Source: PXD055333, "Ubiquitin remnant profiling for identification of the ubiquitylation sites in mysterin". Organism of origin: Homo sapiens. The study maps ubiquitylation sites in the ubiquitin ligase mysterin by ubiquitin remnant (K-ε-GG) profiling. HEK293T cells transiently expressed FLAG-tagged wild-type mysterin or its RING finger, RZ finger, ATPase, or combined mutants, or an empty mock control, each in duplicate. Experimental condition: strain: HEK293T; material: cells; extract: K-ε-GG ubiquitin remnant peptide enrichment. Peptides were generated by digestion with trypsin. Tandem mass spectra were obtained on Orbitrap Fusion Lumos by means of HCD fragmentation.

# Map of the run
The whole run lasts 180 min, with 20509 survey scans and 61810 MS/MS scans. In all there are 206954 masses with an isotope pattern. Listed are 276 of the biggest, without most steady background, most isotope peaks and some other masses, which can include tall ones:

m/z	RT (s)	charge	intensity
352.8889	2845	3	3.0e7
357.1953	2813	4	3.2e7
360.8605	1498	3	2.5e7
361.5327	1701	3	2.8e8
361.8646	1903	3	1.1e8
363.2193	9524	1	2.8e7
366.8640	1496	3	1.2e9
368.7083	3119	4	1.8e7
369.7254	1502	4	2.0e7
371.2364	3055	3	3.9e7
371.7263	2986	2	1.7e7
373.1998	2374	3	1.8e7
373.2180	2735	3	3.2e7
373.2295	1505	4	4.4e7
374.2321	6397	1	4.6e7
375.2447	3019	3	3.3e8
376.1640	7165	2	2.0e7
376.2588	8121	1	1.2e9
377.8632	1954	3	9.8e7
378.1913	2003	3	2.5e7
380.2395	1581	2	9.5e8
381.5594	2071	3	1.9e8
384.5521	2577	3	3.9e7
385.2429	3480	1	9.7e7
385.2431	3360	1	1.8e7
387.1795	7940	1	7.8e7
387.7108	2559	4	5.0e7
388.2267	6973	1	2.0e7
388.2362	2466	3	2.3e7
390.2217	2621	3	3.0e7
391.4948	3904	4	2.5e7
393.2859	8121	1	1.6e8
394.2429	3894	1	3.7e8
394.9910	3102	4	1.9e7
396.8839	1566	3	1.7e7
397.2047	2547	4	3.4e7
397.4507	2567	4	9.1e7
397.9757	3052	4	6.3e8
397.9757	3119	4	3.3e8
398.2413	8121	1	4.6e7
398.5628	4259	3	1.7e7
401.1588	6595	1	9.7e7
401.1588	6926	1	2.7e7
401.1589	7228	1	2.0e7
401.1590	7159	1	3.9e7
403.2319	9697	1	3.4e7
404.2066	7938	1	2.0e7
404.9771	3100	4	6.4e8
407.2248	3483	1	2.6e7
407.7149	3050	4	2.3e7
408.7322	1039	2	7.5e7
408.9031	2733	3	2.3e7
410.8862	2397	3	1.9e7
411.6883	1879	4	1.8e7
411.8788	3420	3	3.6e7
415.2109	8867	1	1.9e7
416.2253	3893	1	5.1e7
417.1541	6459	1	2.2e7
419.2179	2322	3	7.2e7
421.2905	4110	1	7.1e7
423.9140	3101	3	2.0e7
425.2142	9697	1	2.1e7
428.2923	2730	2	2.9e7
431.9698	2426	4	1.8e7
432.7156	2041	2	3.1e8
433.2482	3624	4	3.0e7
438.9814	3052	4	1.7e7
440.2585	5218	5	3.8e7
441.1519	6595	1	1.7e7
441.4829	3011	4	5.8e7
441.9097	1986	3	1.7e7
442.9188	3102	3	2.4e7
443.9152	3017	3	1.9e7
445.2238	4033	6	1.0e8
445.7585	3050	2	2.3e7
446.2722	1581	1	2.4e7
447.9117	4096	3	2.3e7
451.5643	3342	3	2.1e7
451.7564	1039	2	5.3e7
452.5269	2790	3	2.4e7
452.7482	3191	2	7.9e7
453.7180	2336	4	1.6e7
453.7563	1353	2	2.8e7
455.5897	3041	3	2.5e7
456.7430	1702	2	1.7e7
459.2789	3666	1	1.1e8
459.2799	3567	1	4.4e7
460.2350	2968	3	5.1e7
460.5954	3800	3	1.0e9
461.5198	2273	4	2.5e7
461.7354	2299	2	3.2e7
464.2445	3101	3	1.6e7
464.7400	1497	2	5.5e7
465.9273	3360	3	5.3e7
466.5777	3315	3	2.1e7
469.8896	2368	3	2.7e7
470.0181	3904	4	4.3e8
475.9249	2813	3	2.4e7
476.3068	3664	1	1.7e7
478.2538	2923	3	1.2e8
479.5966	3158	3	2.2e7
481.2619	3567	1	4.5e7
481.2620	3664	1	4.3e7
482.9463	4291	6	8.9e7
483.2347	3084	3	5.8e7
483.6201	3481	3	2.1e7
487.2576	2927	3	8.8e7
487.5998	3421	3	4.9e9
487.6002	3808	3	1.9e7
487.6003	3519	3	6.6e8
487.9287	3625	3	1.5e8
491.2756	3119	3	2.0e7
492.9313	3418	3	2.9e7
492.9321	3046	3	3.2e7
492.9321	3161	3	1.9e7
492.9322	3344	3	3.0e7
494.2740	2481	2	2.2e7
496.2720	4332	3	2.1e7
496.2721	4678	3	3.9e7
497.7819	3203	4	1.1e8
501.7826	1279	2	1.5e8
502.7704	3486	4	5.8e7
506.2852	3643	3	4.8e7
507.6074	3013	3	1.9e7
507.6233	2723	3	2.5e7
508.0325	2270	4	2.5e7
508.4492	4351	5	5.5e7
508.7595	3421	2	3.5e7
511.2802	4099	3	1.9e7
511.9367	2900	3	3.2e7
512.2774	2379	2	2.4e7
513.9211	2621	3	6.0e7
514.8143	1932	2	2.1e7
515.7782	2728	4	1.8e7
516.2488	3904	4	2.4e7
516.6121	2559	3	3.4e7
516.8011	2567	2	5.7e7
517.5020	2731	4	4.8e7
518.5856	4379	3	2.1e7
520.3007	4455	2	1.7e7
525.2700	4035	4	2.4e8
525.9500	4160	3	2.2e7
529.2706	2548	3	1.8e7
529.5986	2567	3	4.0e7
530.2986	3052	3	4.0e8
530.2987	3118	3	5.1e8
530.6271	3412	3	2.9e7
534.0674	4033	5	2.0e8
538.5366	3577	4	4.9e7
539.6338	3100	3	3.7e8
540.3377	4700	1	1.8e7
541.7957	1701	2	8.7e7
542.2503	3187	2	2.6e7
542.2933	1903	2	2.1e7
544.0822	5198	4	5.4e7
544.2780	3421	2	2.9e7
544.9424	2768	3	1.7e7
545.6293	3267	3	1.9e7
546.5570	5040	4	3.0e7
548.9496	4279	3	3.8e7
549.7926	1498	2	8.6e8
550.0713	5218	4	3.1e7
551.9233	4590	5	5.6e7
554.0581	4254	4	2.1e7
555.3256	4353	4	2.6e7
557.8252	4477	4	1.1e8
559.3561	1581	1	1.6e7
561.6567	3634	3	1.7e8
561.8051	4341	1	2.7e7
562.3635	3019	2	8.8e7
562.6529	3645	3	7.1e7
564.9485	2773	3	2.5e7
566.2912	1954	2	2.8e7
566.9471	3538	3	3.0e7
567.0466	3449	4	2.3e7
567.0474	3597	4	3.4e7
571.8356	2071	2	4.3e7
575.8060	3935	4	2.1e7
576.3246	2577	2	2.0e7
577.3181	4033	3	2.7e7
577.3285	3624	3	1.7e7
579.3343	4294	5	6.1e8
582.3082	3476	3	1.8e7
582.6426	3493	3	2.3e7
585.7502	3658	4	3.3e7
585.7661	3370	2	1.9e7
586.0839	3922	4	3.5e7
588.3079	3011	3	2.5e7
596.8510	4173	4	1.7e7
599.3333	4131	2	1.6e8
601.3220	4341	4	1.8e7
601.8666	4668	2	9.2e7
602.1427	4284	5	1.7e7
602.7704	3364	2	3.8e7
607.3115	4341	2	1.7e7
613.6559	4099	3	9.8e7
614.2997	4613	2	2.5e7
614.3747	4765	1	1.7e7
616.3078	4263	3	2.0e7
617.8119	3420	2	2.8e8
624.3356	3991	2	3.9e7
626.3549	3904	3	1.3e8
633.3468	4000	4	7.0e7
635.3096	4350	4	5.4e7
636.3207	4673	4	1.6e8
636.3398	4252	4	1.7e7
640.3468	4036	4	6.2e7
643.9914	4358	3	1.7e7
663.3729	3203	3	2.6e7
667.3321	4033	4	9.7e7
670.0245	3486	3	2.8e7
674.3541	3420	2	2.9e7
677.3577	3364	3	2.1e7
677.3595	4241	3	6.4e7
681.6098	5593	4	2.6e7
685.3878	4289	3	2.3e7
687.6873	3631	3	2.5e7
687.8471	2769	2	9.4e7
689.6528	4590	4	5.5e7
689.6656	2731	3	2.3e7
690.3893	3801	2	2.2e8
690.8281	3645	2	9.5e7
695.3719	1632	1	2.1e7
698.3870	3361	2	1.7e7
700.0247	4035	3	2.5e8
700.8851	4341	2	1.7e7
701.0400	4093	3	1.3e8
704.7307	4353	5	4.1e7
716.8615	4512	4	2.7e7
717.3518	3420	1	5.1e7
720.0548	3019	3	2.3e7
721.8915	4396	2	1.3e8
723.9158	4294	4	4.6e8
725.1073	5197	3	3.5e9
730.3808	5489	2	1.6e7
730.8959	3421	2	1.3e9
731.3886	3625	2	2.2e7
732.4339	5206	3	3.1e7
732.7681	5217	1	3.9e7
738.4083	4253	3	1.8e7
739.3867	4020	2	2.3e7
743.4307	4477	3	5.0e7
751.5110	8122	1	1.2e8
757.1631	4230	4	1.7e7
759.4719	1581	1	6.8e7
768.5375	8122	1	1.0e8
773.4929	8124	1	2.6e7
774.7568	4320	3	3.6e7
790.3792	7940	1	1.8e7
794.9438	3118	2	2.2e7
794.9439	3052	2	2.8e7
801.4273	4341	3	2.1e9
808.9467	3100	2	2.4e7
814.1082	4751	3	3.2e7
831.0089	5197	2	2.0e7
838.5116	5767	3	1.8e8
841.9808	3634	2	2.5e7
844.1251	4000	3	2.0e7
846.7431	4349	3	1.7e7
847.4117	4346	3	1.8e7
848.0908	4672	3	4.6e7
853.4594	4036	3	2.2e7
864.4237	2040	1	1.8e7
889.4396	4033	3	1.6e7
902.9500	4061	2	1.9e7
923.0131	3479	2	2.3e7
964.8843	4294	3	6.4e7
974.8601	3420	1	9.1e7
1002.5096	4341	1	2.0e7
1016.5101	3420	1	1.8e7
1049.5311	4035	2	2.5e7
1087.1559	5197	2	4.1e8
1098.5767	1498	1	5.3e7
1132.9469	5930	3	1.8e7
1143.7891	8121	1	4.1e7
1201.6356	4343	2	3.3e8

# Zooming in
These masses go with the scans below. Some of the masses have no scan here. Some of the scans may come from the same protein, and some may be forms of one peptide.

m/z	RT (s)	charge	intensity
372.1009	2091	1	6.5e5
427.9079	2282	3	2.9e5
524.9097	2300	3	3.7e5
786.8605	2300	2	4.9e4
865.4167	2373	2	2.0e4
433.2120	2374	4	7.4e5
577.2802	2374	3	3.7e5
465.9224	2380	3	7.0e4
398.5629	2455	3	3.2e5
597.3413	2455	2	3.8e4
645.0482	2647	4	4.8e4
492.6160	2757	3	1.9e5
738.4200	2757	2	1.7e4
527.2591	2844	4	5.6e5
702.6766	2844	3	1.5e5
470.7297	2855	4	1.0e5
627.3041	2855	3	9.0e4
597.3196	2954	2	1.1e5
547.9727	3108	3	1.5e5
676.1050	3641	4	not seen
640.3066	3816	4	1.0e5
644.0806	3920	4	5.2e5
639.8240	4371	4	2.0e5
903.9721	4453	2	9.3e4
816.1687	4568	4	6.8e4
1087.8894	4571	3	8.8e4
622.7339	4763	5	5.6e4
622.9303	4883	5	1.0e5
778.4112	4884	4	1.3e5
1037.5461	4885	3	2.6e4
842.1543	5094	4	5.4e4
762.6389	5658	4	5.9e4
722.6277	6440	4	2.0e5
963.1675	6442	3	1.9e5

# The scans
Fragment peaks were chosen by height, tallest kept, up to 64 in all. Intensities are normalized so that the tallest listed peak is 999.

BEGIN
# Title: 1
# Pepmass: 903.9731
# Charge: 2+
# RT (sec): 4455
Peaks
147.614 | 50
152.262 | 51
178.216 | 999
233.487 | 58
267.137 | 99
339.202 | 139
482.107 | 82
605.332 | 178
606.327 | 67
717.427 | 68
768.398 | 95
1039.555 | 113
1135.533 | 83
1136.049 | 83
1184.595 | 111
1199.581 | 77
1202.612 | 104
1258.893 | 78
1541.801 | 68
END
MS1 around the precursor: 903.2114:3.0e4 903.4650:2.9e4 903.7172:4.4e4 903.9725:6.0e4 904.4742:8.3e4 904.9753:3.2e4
Annotated peaks: 267.137 y(2) +TF; 605.332 y(5) +PLQ; 768.398 y(6) +Y; 1039.555 b(8); 1202.612 b(9) +Y; 1184.595 b(9)-H2O; 339.202 int(PLQ)
Matches:
* QLK(+114.04)EAQVQYPLQTF | uncertain, 60%
Protein: Asparagine synthetase [glutamine-hydrolyzing] (ASNS, P08243), if the peptide is right

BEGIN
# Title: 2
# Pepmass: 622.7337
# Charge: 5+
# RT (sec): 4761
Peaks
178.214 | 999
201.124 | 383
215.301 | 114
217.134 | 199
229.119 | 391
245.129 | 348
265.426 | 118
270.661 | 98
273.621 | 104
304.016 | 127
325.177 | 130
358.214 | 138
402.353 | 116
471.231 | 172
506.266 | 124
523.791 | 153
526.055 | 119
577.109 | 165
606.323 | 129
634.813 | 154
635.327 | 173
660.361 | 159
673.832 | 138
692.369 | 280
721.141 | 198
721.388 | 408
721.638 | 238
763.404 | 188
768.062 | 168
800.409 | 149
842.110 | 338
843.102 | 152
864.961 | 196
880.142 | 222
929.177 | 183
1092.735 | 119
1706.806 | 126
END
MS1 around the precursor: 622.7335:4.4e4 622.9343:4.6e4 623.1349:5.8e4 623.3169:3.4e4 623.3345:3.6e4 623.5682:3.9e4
Annotated peaks: 506.266 y(4); 692.369 y(6) +SV; 763.404 y(7) +A; 864.961 y(15)^2; 842.110 y(22)^3; 577.109 y(25)^5 +PFL; 229.119 b(2) +VE; 634.813 b(11)^2; 201.124 a(2); 358.214 int(PFL)
Matches:
* VEPFLPGHYEVLDLKPNGK(+114.04)VASVEMVK | uncertain, 60%
* VEPFLPGHYEVLDLK(+114.04)PNGKVASVEMVK | outside chance, 30%
Positional isomers that this scan does not fully resolve.
Protein: Asparagine synthetase [glutamine-hydrolyzing] (ASNS, P08243)

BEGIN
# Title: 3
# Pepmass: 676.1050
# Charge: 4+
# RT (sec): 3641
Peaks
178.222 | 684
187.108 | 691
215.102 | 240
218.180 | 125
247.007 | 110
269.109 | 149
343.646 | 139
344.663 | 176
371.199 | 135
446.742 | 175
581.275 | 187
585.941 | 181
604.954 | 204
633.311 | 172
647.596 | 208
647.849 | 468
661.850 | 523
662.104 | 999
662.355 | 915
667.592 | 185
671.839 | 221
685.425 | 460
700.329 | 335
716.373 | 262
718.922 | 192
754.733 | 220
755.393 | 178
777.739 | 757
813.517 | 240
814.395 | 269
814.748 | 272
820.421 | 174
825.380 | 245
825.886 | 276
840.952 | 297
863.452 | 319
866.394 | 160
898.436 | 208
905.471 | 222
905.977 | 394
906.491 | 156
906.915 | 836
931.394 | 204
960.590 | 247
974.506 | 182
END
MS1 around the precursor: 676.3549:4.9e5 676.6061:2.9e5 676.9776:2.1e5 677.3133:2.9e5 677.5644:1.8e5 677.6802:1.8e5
Annotated peaks: 685.425 y(6); 813.517 y(7) +K; 960.590 y(8) +F; 718.922 y(12)^2; 840.952 y(14)^2 +DE; 905.471 y(15)^2 +E; 716.373 y(18)^3 +AEH; 777.739 y(20)^3 +AL; 820.421 y(21)^3 +Q; 371.199 b(2) +K(+114.04)Q; 755.393 b(6); 446.742 b(7)^2 +H; 581.275 b(14)^3; 814.748 b(20)^3; 671.839 prec-NH3^4; 905.977 y(15)^2 M+1
Matches:
* K(+114.04)QALAEHEDELPEHFKPSQLIK | secure, 99%
Protein: Lysine-specific demethylase PHF2 (PHF2, O75151)

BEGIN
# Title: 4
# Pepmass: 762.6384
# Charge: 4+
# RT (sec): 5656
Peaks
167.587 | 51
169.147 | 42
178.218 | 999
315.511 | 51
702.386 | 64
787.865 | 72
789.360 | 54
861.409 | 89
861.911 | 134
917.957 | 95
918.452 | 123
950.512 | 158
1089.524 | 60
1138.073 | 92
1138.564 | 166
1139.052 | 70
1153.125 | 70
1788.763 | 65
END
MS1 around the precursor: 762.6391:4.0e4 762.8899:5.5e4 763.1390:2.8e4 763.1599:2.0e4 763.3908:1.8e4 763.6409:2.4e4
Annotated peaks: 787.865 y(12)^2; 861.409 y(13)^2 +F; 917.957 y(14)^2 +L; 1089.524 y(17)^2 +TEI; 1138.073 y(18)^2 +P; 702.386 b(7); 861.911 y(13)^2 M+1; 918.452 y(14)^2 M+1
Matches:
* IAEAFGIAPTEILFC(+57.02)TLNSHK(+114.04)VDMQK | uncertain, 55%
Protein: PDZ domain-containing protein GIPC3 (GIPC3, Q8TF64), if the peptide is right

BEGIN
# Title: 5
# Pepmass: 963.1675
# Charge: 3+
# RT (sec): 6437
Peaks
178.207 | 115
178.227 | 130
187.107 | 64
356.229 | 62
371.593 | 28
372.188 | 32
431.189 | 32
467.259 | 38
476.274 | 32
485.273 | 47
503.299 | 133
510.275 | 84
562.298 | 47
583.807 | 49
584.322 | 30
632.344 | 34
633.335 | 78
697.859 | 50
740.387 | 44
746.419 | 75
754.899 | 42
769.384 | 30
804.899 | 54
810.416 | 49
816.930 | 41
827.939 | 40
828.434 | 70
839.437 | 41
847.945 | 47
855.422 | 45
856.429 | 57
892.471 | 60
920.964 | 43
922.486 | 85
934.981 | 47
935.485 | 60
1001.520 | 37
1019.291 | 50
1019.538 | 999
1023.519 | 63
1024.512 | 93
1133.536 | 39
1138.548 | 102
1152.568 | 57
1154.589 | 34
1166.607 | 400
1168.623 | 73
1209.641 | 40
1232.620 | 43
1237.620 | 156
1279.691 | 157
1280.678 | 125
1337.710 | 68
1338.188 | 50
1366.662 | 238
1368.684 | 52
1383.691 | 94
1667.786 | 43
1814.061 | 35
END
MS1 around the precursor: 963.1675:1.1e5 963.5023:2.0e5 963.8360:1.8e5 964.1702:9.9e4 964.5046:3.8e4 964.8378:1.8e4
Annotated peaks: 476.274 y(4); 922.486 y(8); 1019.538 y(9) +P; 510.275 y(9)^2; 1166.607 y(10) +F; 583.807 y(10)^2; 1279.691 y(11) +L; 562.298 b(5); 633.335 b(6) +A; 746.419 b(7) +L; 1024.512 b(9) +YD; 1138.548 b(10) +N; 1237.620 b(11) +V; 1366.662 b(12) +E; 804.899 b(13)^2 +K(+114.04); 934.981 b(15)^2 +LF; 1001.520 y(9)-H2O; 816.930 y(13)-H2O^2; 1154.589 y(19)-H2O^2; 187.107 a(2); 356.229 int(K(+114.04)L); 372.188 int(EK(+114.04)); 431.189 int(PGFE); 467.259 int(EK(+114.04)L-H2O); 485.273 int(EK(+114.04)L); 503.299 int(K(+114.04)LF); 935.485 b(15)^2 M+1
Matches:
* DVPLHALYDNVEK(+114.04)LFPGFEIETVK | secure, 99%
Protein: Asparagine synthetase [glutamine-hydrolyzing] (ASNS, P08243)

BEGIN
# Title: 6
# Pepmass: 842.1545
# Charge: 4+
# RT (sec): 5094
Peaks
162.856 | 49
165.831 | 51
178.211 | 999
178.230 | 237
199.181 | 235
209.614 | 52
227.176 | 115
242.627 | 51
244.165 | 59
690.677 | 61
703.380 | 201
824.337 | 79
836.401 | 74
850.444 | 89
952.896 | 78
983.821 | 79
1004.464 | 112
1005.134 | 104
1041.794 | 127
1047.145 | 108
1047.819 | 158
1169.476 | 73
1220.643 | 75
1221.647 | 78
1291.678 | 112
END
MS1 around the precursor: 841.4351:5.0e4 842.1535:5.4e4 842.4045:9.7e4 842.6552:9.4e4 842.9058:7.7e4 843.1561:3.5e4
Annotated peaks: 244.165 y(2) +PK; 703.380 y(6); 850.444 y(7) +F; 1220.643 y(9) +QK(+114.04); 1291.678 y(10) +A; 1004.464 y(25)^3; 1047.145 y(26)^3 +Q; 227.176 b(2) +IL; 836.401 b(14)^2; 1221.647 b(10)-H2O; 199.181 a(2)
Matches:
* ILQEYVEHQVDDAMM(+15.99)ANAAQK(+114.04)FPFNTPK | uncertain, 50%
* ILQEYVEHQVDDAM(+15.99)MANAAQK(+114.04)FPFNTPK | uncertain, 40%
Positional isomers that this scan does not fully resolve.
Protein: Asparagine synthetase [glutamine-hydrolyzing] (ASNS, P08243)

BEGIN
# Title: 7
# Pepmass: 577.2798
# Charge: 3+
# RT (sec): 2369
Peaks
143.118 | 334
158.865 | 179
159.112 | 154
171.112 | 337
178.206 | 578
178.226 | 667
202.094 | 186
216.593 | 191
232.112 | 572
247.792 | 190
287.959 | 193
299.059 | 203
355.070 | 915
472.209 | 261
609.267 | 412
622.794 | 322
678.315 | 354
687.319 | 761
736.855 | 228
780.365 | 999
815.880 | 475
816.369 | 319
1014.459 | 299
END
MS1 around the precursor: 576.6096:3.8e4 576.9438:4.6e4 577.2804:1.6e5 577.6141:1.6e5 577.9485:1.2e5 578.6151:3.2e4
Annotated peaks: 472.209 y(3) +HC(+57.02)R; 609.267 y(4) +H; 1014.459 y(6) +K(+114.04)Y; 622.794 y(8)^2 +MV; 687.319 y(9)^2 +E; 736.855 y(10)^2 +V; 780.365 y(11)^2 +S; 815.880 y(12)^2 +A; 171.112 b(2) +VA; 678.315 y(9)-H2O^2; 143.118 a(2)
Matches:
* VASVEMVK(+114.04)YHHC(+57.02)R | secure, 99%
Protein: Asparagine synthetase [glutamine-hydrolyzing] (ASNS, P08243)

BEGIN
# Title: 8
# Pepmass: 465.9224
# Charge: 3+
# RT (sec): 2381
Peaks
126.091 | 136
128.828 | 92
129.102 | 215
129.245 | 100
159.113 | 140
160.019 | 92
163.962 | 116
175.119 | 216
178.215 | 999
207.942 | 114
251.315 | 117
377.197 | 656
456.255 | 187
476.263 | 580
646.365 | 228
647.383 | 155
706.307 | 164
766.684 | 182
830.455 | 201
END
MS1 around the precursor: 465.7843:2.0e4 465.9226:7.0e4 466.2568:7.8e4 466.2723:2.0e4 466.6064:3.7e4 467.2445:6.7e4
Annotated peaks: 175.119 y(1) +R; 377.197 y(3) +MA; 476.263 y(4) +V; 646.365 y(6) +GL; 830.455 y(8) +PS; 159.113 a(2)
Matches:
* VSHK(+114.04)PSGLVMAR | probable, 90%
Protein: Dual specificity mitogen-activated protein kinase kinase 1 (MAP2K1, Q02750)

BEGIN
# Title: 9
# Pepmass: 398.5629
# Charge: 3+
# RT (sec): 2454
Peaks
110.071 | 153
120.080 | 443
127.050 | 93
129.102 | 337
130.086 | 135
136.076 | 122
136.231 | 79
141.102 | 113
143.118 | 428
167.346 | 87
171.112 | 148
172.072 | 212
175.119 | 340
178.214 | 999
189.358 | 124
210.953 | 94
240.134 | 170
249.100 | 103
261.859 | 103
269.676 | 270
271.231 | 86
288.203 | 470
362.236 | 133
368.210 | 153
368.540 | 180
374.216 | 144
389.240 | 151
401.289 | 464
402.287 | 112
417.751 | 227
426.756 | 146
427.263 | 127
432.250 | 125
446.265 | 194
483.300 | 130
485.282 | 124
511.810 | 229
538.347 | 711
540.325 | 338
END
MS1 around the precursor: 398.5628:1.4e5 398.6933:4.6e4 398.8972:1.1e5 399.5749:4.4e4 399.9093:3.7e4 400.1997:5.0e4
Annotated peaks: 175.119 y(1) +R; 288.203 y(2) +L; 401.289 y(3) +L; 538.347 y(4) +H; 269.676 y(4)^2; 511.810 y(7)^2 +IEK(+114.04); 540.325 y(8)^2 +G; 172.072 b(2) +NG; 446.265 y(6)-H2O^2; 110.071 imm(H)
Matches:
* NGIEK(+114.04)HLLR | secure, 99%
Protein: Asparagine synthetase [glutamine-hydrolyzing] (ASNS, P08243)

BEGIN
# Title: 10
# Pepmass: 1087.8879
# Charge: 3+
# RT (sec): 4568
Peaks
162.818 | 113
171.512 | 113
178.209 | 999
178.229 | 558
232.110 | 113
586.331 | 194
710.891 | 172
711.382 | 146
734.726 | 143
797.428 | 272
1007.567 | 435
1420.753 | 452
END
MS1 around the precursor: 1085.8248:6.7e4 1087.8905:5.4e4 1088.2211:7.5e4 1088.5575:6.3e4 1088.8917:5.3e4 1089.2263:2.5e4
Annotated peaks: 797.428 y(7); 1007.567 y(9) +PI; 1420.753 y(13); 710.891 y(13)^2; 586.331 int(PK(+114.04)FV)
Matches:
* VQEQMANC(+57.02)PK(+114.04)FVPVVPTSQPIPSNIPNR | uncertain, 60%
Protein: E3 ubiquitin-protein ligase RNF166 (RNF166, Q96A37), if the peptide is right

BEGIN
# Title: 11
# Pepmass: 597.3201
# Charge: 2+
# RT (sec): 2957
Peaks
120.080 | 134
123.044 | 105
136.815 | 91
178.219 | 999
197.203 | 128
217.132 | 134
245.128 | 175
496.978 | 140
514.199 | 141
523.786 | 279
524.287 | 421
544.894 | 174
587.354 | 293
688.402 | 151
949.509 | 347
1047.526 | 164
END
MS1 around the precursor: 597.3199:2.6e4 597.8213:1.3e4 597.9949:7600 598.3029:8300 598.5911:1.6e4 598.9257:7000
Annotated peaks: 587.354 y(4); 688.402 y(5) +T; 949.509 y(7) +FN; 523.786 y(8)^2 +P; 245.128 b(2) +FP; 1047.526 b(8); 217.132 a(2); 120.080 imm(F)
Matches:
* FPFNTPK(+114.04)TK | favoured, 80%
* FPFNTPKTK(+114.04) | outside chance, 15%
Positional isomers that this scan does not fully resolve.
Protein: Asparagine synthetase [glutamine-hydrolyzing] (ASNS, P08243)

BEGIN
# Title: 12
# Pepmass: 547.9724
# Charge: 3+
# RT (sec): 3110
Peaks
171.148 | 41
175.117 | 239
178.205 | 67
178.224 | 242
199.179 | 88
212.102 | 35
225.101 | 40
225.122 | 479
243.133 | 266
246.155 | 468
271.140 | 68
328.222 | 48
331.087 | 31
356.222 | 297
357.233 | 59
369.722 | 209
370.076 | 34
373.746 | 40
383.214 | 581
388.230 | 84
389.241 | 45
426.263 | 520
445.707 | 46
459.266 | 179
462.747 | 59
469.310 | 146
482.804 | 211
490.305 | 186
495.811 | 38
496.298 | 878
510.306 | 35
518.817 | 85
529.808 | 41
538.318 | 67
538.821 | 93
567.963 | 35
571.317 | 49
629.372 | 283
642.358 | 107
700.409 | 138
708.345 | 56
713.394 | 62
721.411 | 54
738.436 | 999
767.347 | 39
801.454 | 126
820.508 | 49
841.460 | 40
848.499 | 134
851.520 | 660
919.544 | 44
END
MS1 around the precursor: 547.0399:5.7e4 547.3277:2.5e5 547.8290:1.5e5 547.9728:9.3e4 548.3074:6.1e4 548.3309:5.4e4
Annotated peaks: 175.117 y(1) +R; 246.155 y(2) +A; 388.230 y(4) +AA; 459.266 y(5) +A; 629.372 y(7) +GI; 700.409 y(8) +A; 801.454 y(9) +T; 571.317 b(5); 642.358 b(6) +A; 713.394 b(7) +A; 841.460 b(8) +Q; 462.747 b(9)-H2O^2; 271.140 int(AAQ)
Matches:
* K(+114.04)GTGIAAQTAGIAAAAR | secure, 99%
Protein: Small ribosomal subunit protein uS11m (MRPS11, P82912)

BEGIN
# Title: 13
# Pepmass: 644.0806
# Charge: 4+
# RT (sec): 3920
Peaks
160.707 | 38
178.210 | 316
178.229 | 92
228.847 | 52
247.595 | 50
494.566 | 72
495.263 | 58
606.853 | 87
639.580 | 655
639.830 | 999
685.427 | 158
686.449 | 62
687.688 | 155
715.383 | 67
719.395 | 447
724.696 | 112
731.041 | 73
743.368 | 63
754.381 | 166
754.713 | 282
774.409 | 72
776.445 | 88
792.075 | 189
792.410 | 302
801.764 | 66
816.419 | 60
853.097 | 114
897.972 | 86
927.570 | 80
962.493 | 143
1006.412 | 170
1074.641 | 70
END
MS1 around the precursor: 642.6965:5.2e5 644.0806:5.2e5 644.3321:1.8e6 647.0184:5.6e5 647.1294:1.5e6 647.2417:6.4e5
Annotated peaks: 685.427 y(6); 927.570 y(7) +K(+114.04); 1074.641 y(8) +F; 719.395 y(11)^2 +PEH; 897.972 y(14)^2 +DEL; 962.493 y(15)^2 +E; 687.688 y(16)^3 +H; 754.381 y(18)^3 +AE; 792.075 y(19)^3 +L; 495.263 b(5)-H2O; 1006.412 b(9)-NH3; 639.580 prec-H2O^4; 639.830 prec-NH3^4; 754.713 y(18)^3 M+1; 792.410 y(19)^3 M+1
Matches:
* QALAEHEDELPEHFK(+114.04)PSQLIK | probable, 90%
Protein: Lysine-specific demethylase PHF2 (PHF2, O75151)

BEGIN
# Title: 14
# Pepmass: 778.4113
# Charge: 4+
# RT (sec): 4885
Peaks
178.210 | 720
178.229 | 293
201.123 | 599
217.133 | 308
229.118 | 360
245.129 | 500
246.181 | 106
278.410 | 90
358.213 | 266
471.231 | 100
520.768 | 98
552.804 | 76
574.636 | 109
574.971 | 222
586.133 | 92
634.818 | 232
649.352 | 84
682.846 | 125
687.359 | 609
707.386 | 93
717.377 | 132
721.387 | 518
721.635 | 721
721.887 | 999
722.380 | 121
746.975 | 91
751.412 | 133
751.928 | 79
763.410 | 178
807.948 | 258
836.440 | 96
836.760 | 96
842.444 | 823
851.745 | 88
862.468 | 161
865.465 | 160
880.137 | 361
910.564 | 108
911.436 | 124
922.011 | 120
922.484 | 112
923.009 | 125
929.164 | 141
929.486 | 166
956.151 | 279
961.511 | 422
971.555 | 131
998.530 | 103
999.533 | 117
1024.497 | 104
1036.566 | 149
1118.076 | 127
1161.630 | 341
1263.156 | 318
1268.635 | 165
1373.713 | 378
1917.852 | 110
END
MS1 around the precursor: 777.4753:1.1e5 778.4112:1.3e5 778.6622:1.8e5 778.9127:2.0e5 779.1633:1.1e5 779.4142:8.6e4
Annotated peaks: 246.181 y(2) +VK; 763.410 y(7); 862.468 y(8) +V; 552.804 y(9)^2 +K(+114.04); 1161.630 y(10) +G; 1373.713 y(12) +PN(+0.98); 687.359 y(12)^2; 751.412 y(13)^2 +K; 807.948 y(14)^2 +L; 865.465 y(15)^2 +D; 922.011 y(16)^2 +L; 971.555 y(17)^2 +V; 1263.156 y(22)^2; 842.444 y(22)^3; 880.137 y(23)^3 +L; 929.164 y(24)^3 +F; 961.511 y(25)^3 +P; 721.387 y(25)^4; 229.118 b(2) +VE; 520.768 b(9)^2; 1268.635 b(11) +EV; 634.818 b(11)^2; 722.380 b(7)-H2O; 201.123 a(2); 217.133 int(PF-CO); 245.129 int(PF); 358.213 int(PFL); 649.352 int(PFLPGH); 721.635 y(25)^4 M+1; 721.887 y(25)^4 M+2
Matches:
* VEPFLPGHYEVLDLKPN(+0.98)GK(+114.04)VASVEMVK | probable, 90%
Protein: Asparagine synthetase [glutamine-hydrolyzing] (ASNS, P08243)

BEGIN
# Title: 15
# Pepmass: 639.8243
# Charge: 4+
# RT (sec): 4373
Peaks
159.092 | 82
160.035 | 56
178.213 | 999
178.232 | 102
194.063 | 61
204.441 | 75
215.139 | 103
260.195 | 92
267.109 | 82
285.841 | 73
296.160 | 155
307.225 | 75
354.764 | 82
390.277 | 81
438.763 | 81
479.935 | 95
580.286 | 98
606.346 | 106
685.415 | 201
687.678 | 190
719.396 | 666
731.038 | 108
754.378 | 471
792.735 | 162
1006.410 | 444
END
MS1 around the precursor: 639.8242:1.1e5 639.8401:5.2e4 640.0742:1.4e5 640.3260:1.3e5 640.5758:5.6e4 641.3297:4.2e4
Compared with scan 13, the neutral mass is about 17.03 Da lighter. The peaks in common include scan 13's y(6), y(11)^2, y(16)^3 and y(18)^3.
Annotated peaks: 260.195 y(2) +IK; 685.415 y(6); 606.346 y(9)^2 +HFK(+114.04); 719.396 y(11)^2 +PE; 479.935 y(11)^3; 687.678 y(16)^3; 754.378 y(18)^3 +AE; 296.160 b(3) +(-17.03)-QAL; 1006.410 b(9); 267.109 int(EH)
Matches:
* (-17.03)-QALAEHEDELPEHFK(+114.04)PSQLIK | probable, 90%
Protein: Lysine-specific demethylase PHF2 (PHF2, O75151)

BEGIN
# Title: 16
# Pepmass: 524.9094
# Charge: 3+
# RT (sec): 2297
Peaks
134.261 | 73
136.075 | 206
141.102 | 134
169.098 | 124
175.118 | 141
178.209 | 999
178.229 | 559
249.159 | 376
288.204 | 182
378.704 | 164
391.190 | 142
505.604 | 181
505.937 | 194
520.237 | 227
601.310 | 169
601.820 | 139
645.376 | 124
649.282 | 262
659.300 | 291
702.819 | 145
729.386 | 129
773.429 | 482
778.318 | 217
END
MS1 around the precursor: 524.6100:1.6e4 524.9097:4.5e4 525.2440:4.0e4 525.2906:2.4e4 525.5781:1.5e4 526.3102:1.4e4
Annotated peaks: 175.118 y(1) +R; 391.190 y(3) +SE; 520.237 y(4) +E; 649.282 y(5) +E; 778.318 y(6) +E; 659.300 y(10)^2; 702.819 y(11)^2 +S; 169.098 b(2) +AP; 141.102 a(2)
Matches:
* APSPEK(+114.04)AEEESER | secure, 99%
Protein: Asparagine synthetase [glutamine-hydrolyzing] (ASNS, P08243)

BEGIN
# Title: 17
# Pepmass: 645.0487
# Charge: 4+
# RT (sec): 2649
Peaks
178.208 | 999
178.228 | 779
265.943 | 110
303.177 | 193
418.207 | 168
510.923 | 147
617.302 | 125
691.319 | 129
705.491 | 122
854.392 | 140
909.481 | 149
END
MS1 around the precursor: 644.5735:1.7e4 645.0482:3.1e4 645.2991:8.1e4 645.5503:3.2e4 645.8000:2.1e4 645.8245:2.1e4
Annotated peaks: 303.177 y(2) +QR; 418.207 y(3) +D; 691.319 y(5) +SW; 854.392 y(6) +Y
Matches:
* ESRPENEEERPK(+114.04)QYSWDQR | uncertain, 60%
Protein: Protein XRP2 (RP2, O75695), if the peptide is right

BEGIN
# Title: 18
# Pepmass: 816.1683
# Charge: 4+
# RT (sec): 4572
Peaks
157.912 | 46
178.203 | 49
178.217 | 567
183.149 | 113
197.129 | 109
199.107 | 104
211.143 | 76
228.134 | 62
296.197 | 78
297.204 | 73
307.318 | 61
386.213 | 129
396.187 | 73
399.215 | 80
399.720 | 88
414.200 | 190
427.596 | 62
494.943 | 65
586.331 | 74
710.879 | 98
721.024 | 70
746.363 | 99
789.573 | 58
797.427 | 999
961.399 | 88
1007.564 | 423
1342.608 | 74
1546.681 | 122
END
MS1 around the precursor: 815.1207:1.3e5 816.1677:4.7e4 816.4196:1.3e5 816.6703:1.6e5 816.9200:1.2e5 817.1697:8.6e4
Annotated peaks: 386.213 y(3) +PNR; 797.427 y(7); 399.215 y(7)^2; 1007.564 y(9) +PI; 710.879 y(13)^2; 228.134 b(2) +VQ; 961.399 b(8); 183.149 int(PI-CO); 197.129 int(VP); 199.107 int(PT); 211.143 int(PI); 296.197 int(VPV); 414.200 int(PTSQ); 586.331 int(PK(+114.04)FV)
Matches:
* VQEQMANC(+57.02)PK(+114.04)FVPVVPTSQPIPSNIPNR | uncertain, 60%
Protein: E3 ubiquitin-protein ligase RNF166 (RNF166, Q96A37), if the peptide is right

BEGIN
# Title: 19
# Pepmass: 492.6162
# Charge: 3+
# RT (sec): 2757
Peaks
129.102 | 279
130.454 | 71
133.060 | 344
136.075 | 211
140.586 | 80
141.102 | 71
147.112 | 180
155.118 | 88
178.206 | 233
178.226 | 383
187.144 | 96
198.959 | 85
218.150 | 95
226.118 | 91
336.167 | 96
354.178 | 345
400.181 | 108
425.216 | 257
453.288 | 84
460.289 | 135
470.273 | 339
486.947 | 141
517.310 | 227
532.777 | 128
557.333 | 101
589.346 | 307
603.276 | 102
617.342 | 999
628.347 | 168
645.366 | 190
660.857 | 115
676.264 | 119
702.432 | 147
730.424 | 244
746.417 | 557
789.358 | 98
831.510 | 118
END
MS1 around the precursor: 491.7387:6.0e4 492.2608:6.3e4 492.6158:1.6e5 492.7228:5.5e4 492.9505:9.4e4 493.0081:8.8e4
Annotated peaks: 147.112 y(1) +K; 517.310 y(3) +K(+114.04)Q; 645.366 y(4) +Q; 746.417 y(5) +T; 470.273 b(4); 617.342 b(5) +F; 730.424 b(6) +L; 129.102 y(1)-H2O; 628.347 y(4)-NH3; 589.346 a(5); 702.432 a(6)
Matches:
* RLEAFLTQK(+114.04)QK | secure, 98%
Protein: Dual specificity mitogen-activated protein kinase kinase 1 (MAP2K1, Q02750)

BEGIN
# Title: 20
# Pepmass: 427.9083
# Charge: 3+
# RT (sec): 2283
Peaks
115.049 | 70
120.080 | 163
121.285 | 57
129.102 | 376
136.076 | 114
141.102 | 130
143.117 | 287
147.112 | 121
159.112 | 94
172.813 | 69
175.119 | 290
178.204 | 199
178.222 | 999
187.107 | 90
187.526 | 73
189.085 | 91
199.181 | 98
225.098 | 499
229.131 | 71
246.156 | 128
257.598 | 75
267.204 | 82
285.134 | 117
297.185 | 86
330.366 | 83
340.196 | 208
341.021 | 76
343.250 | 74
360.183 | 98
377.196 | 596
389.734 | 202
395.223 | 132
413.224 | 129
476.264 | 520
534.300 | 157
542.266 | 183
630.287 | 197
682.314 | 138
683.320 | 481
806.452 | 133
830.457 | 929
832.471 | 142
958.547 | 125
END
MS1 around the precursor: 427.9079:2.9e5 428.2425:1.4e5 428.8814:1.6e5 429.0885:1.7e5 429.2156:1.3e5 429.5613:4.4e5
Against scan 8, this peptide measures about 114.04 Da lighter. Recurring here: that scan's y(1), y(3), y(4) and y(8).
Annotated peaks: 175.119 y(1) +R; 246.156 y(2) +A; 377.196 y(3) +M; 476.264 y(4) +V; 830.457 y(8); 958.547 y(9) +K; 187.107 b(2) +VS; 806.452 b(8); 229.131 y(2)-NH3; 159.112 a(2)
Matches:
* VSHKPSGLVMAR | secure, 99%
Protein: Dual specificity mitogen-activated protein kinase kinase 1 (MAP2K1, Q02750)

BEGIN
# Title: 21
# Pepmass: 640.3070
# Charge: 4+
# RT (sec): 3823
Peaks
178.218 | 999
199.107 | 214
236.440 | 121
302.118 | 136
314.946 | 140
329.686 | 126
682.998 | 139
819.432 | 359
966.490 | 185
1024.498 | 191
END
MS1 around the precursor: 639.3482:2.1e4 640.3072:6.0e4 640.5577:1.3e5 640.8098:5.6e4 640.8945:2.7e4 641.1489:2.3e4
Annotated peaks: 819.432 y(7); 966.490 y(8) +F; 682.998 y(17)^3; 199.107 b(2) +TP
Matches:
* TPSPEPVDKDFYSEFGNK(+114.04)TTGK | uncertain, 55%
Protein: Nischarin (NISCH, Q9Y2I1), if the peptide is right

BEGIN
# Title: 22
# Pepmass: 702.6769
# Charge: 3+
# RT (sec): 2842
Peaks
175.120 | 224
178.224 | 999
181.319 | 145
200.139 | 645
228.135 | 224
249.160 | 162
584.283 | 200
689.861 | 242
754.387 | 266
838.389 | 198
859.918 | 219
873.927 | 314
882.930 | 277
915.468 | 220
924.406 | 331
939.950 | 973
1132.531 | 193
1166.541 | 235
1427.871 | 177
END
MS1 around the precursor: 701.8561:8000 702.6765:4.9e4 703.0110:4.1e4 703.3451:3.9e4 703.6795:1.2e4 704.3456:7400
Annotated peaks: 175.120 y(1) +R; 924.406 y(7); 1166.541 y(8) +K(+114.04); 689.861 y(10)^2 +LV; 754.387 y(11)^2 +E; 939.950 y(14)^2 +DQQ; 228.135 b(2) +NL; 873.927 y(13)-NH3^2; 200.139 a(2)
Matches:
* NLDQQELVK(+114.04)HC(+57.02)VESHR | probable, 90%
Protein: E3 ubiquitin-protein ligase RNF166 (RNF166, Q96A37)

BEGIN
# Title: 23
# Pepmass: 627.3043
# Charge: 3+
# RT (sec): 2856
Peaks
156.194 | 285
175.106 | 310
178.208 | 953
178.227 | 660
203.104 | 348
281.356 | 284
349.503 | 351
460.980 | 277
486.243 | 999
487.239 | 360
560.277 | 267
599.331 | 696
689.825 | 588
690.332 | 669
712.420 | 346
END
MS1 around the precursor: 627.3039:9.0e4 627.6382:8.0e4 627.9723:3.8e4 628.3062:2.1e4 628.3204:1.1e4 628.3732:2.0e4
Annotated peaks: 486.243 y(4); 599.331 y(5) +I; 712.420 y(6) +L; 689.825 y(11)^2; 203.104 b(2) +TT; 175.106 a(2); 690.332 y(11)^2 M+1
Matches:
* TTGK(+114.04)MENYELIHSSR | probable, 90%
Protein: Nischarin (NISCH, Q9Y2I1)

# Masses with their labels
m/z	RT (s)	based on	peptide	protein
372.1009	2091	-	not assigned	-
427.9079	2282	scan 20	VSHKPSGLVMAR	MAP2K1
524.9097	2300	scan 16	APSPEK(+114.04)AEEESER	ASNS
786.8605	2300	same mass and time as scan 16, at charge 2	APSPEK(+114.04)AEEESER	ASNS
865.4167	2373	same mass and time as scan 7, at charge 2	VASVEMVK(+114.04)YHHC(+57.02)R	ASNS
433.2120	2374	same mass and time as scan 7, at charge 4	VASVEMVK(+114.04)YHHC(+57.02)R	ASNS
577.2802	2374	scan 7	VASVEMVK(+114.04)YHHC(+57.02)R	ASNS
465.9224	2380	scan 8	VSHK(+114.04)PSGLVMAR	MAP2K1
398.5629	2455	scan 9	NGIEK(+114.04)HLLR	ASNS
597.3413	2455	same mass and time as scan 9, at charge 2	NGIEK(+114.04)HLLR	ASNS
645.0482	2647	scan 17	ESRPENEEERPK(+114.04)QYSWDQR (uncertain)	RP2, if the peptide is right
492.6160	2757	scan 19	RLEAFLTQK(+114.04)QK	MAP2K1
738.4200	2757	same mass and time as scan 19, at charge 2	RLEAFLTQK(+114.04)QK	MAP2K1
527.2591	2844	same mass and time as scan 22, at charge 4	NLDQQELVK(+114.04)HC(+57.02)VESHR	RNF166
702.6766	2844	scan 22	NLDQQELVK(+114.04)HC(+57.02)VESHR	RNF166
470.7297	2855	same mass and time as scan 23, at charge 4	TTGK(+114.04)MENYELIHSSR	NISCH
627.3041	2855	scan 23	TTGK(+114.04)MENYELIHSSR	NISCH
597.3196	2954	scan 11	FPFNTPK(+114.04)TK (site uncertain)	ASNS
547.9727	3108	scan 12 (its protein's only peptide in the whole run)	K(+114.04)GTGIAAQTAGIAAAAR	MRPS11 (rests on one peptide)
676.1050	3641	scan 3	K(+114.04)QALAEHEDELPEHFKPSQLIK	PHF2
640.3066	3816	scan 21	TPSPEPVDKDFYSEFGNK(+114.04)TTGK (uncertain)	NISCH, if the peptide is right
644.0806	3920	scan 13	QALAEHEDELPEHFK(+114.04)PSQLIK	PHF2
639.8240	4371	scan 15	(-17.03)-QALAEHEDELPEHFK(+114.04)PSQLIK	PHF2
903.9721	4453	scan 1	QLK(+114.04)EAQVQYPLQTF (uncertain)	ASNS, if the peptide is right
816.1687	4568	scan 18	VQEQMANC(+57.02)PK(+114.04)FVPVVPTSQPIPSNIPNR (uncertain)	RNF166, if the peptide is right
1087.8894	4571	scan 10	VQEQMANC(+57.02)PK(+114.04)FVPVVPTSQPIPSNIPNR (uncertain)	RNF166, if the peptide is right
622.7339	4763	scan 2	VEPFLPGHYEVLDLKPNGK(+114.04)VASVEMVK (site uncertain)	ASNS
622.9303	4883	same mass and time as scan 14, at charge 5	VEPFLPGHYEVLDLKPN(+0.98)GK(+114.04)VASVEMVK	ASNS
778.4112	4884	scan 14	VEPFLPGHYEVLDLKPN(+0.98)GK(+114.04)VASVEMVK	ASNS
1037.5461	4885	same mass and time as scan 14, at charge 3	VEPFLPGHYEVLDLKPN(+0.98)GK(+114.04)VASVEMVK	ASNS
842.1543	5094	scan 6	ILQEYVEHQVDDAMM(+15.99)ANAAQK(+114.04)FPFNTPK (site uncertain)	ASNS
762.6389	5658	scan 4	IAEAFGIAPTEILFC(+57.02)TLNSHK(+114.04)VDMQK (uncertain)	GIPC3, if the peptide is right
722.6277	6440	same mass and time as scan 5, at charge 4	DVPLHALYDNVEK(+114.04)LFPGFEIETVK	ASNS
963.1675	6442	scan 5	DVPLHALYDNVEK(+114.04)LFPGFEIETVK	ASNS

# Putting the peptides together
- Scans 2, 5, 6, 7, 9, 11, 14 and 16: 7 peptides of Asparagine synthetase [glutamine-hydrolyzing] (ASNS, P08243). These scans cover residues 177-232, 380-392, 441-449 and 484-513 of its 561 residues. Scan 1 may belong here too.
- Scans 3, 13 and 15: 2 peptides of Lysine-specific demethylase PHF2 (PHF2, O75151). These scans cover residues 412-433 of its 1096 residues.
- Scans 8, 19 and 20: 2 peptides of Dual specificity mitogen-activated protein kinase kinase 1 (MAP2K1, Q02750). These scans cover residues 49-59 and 85-96 of its 393 residues.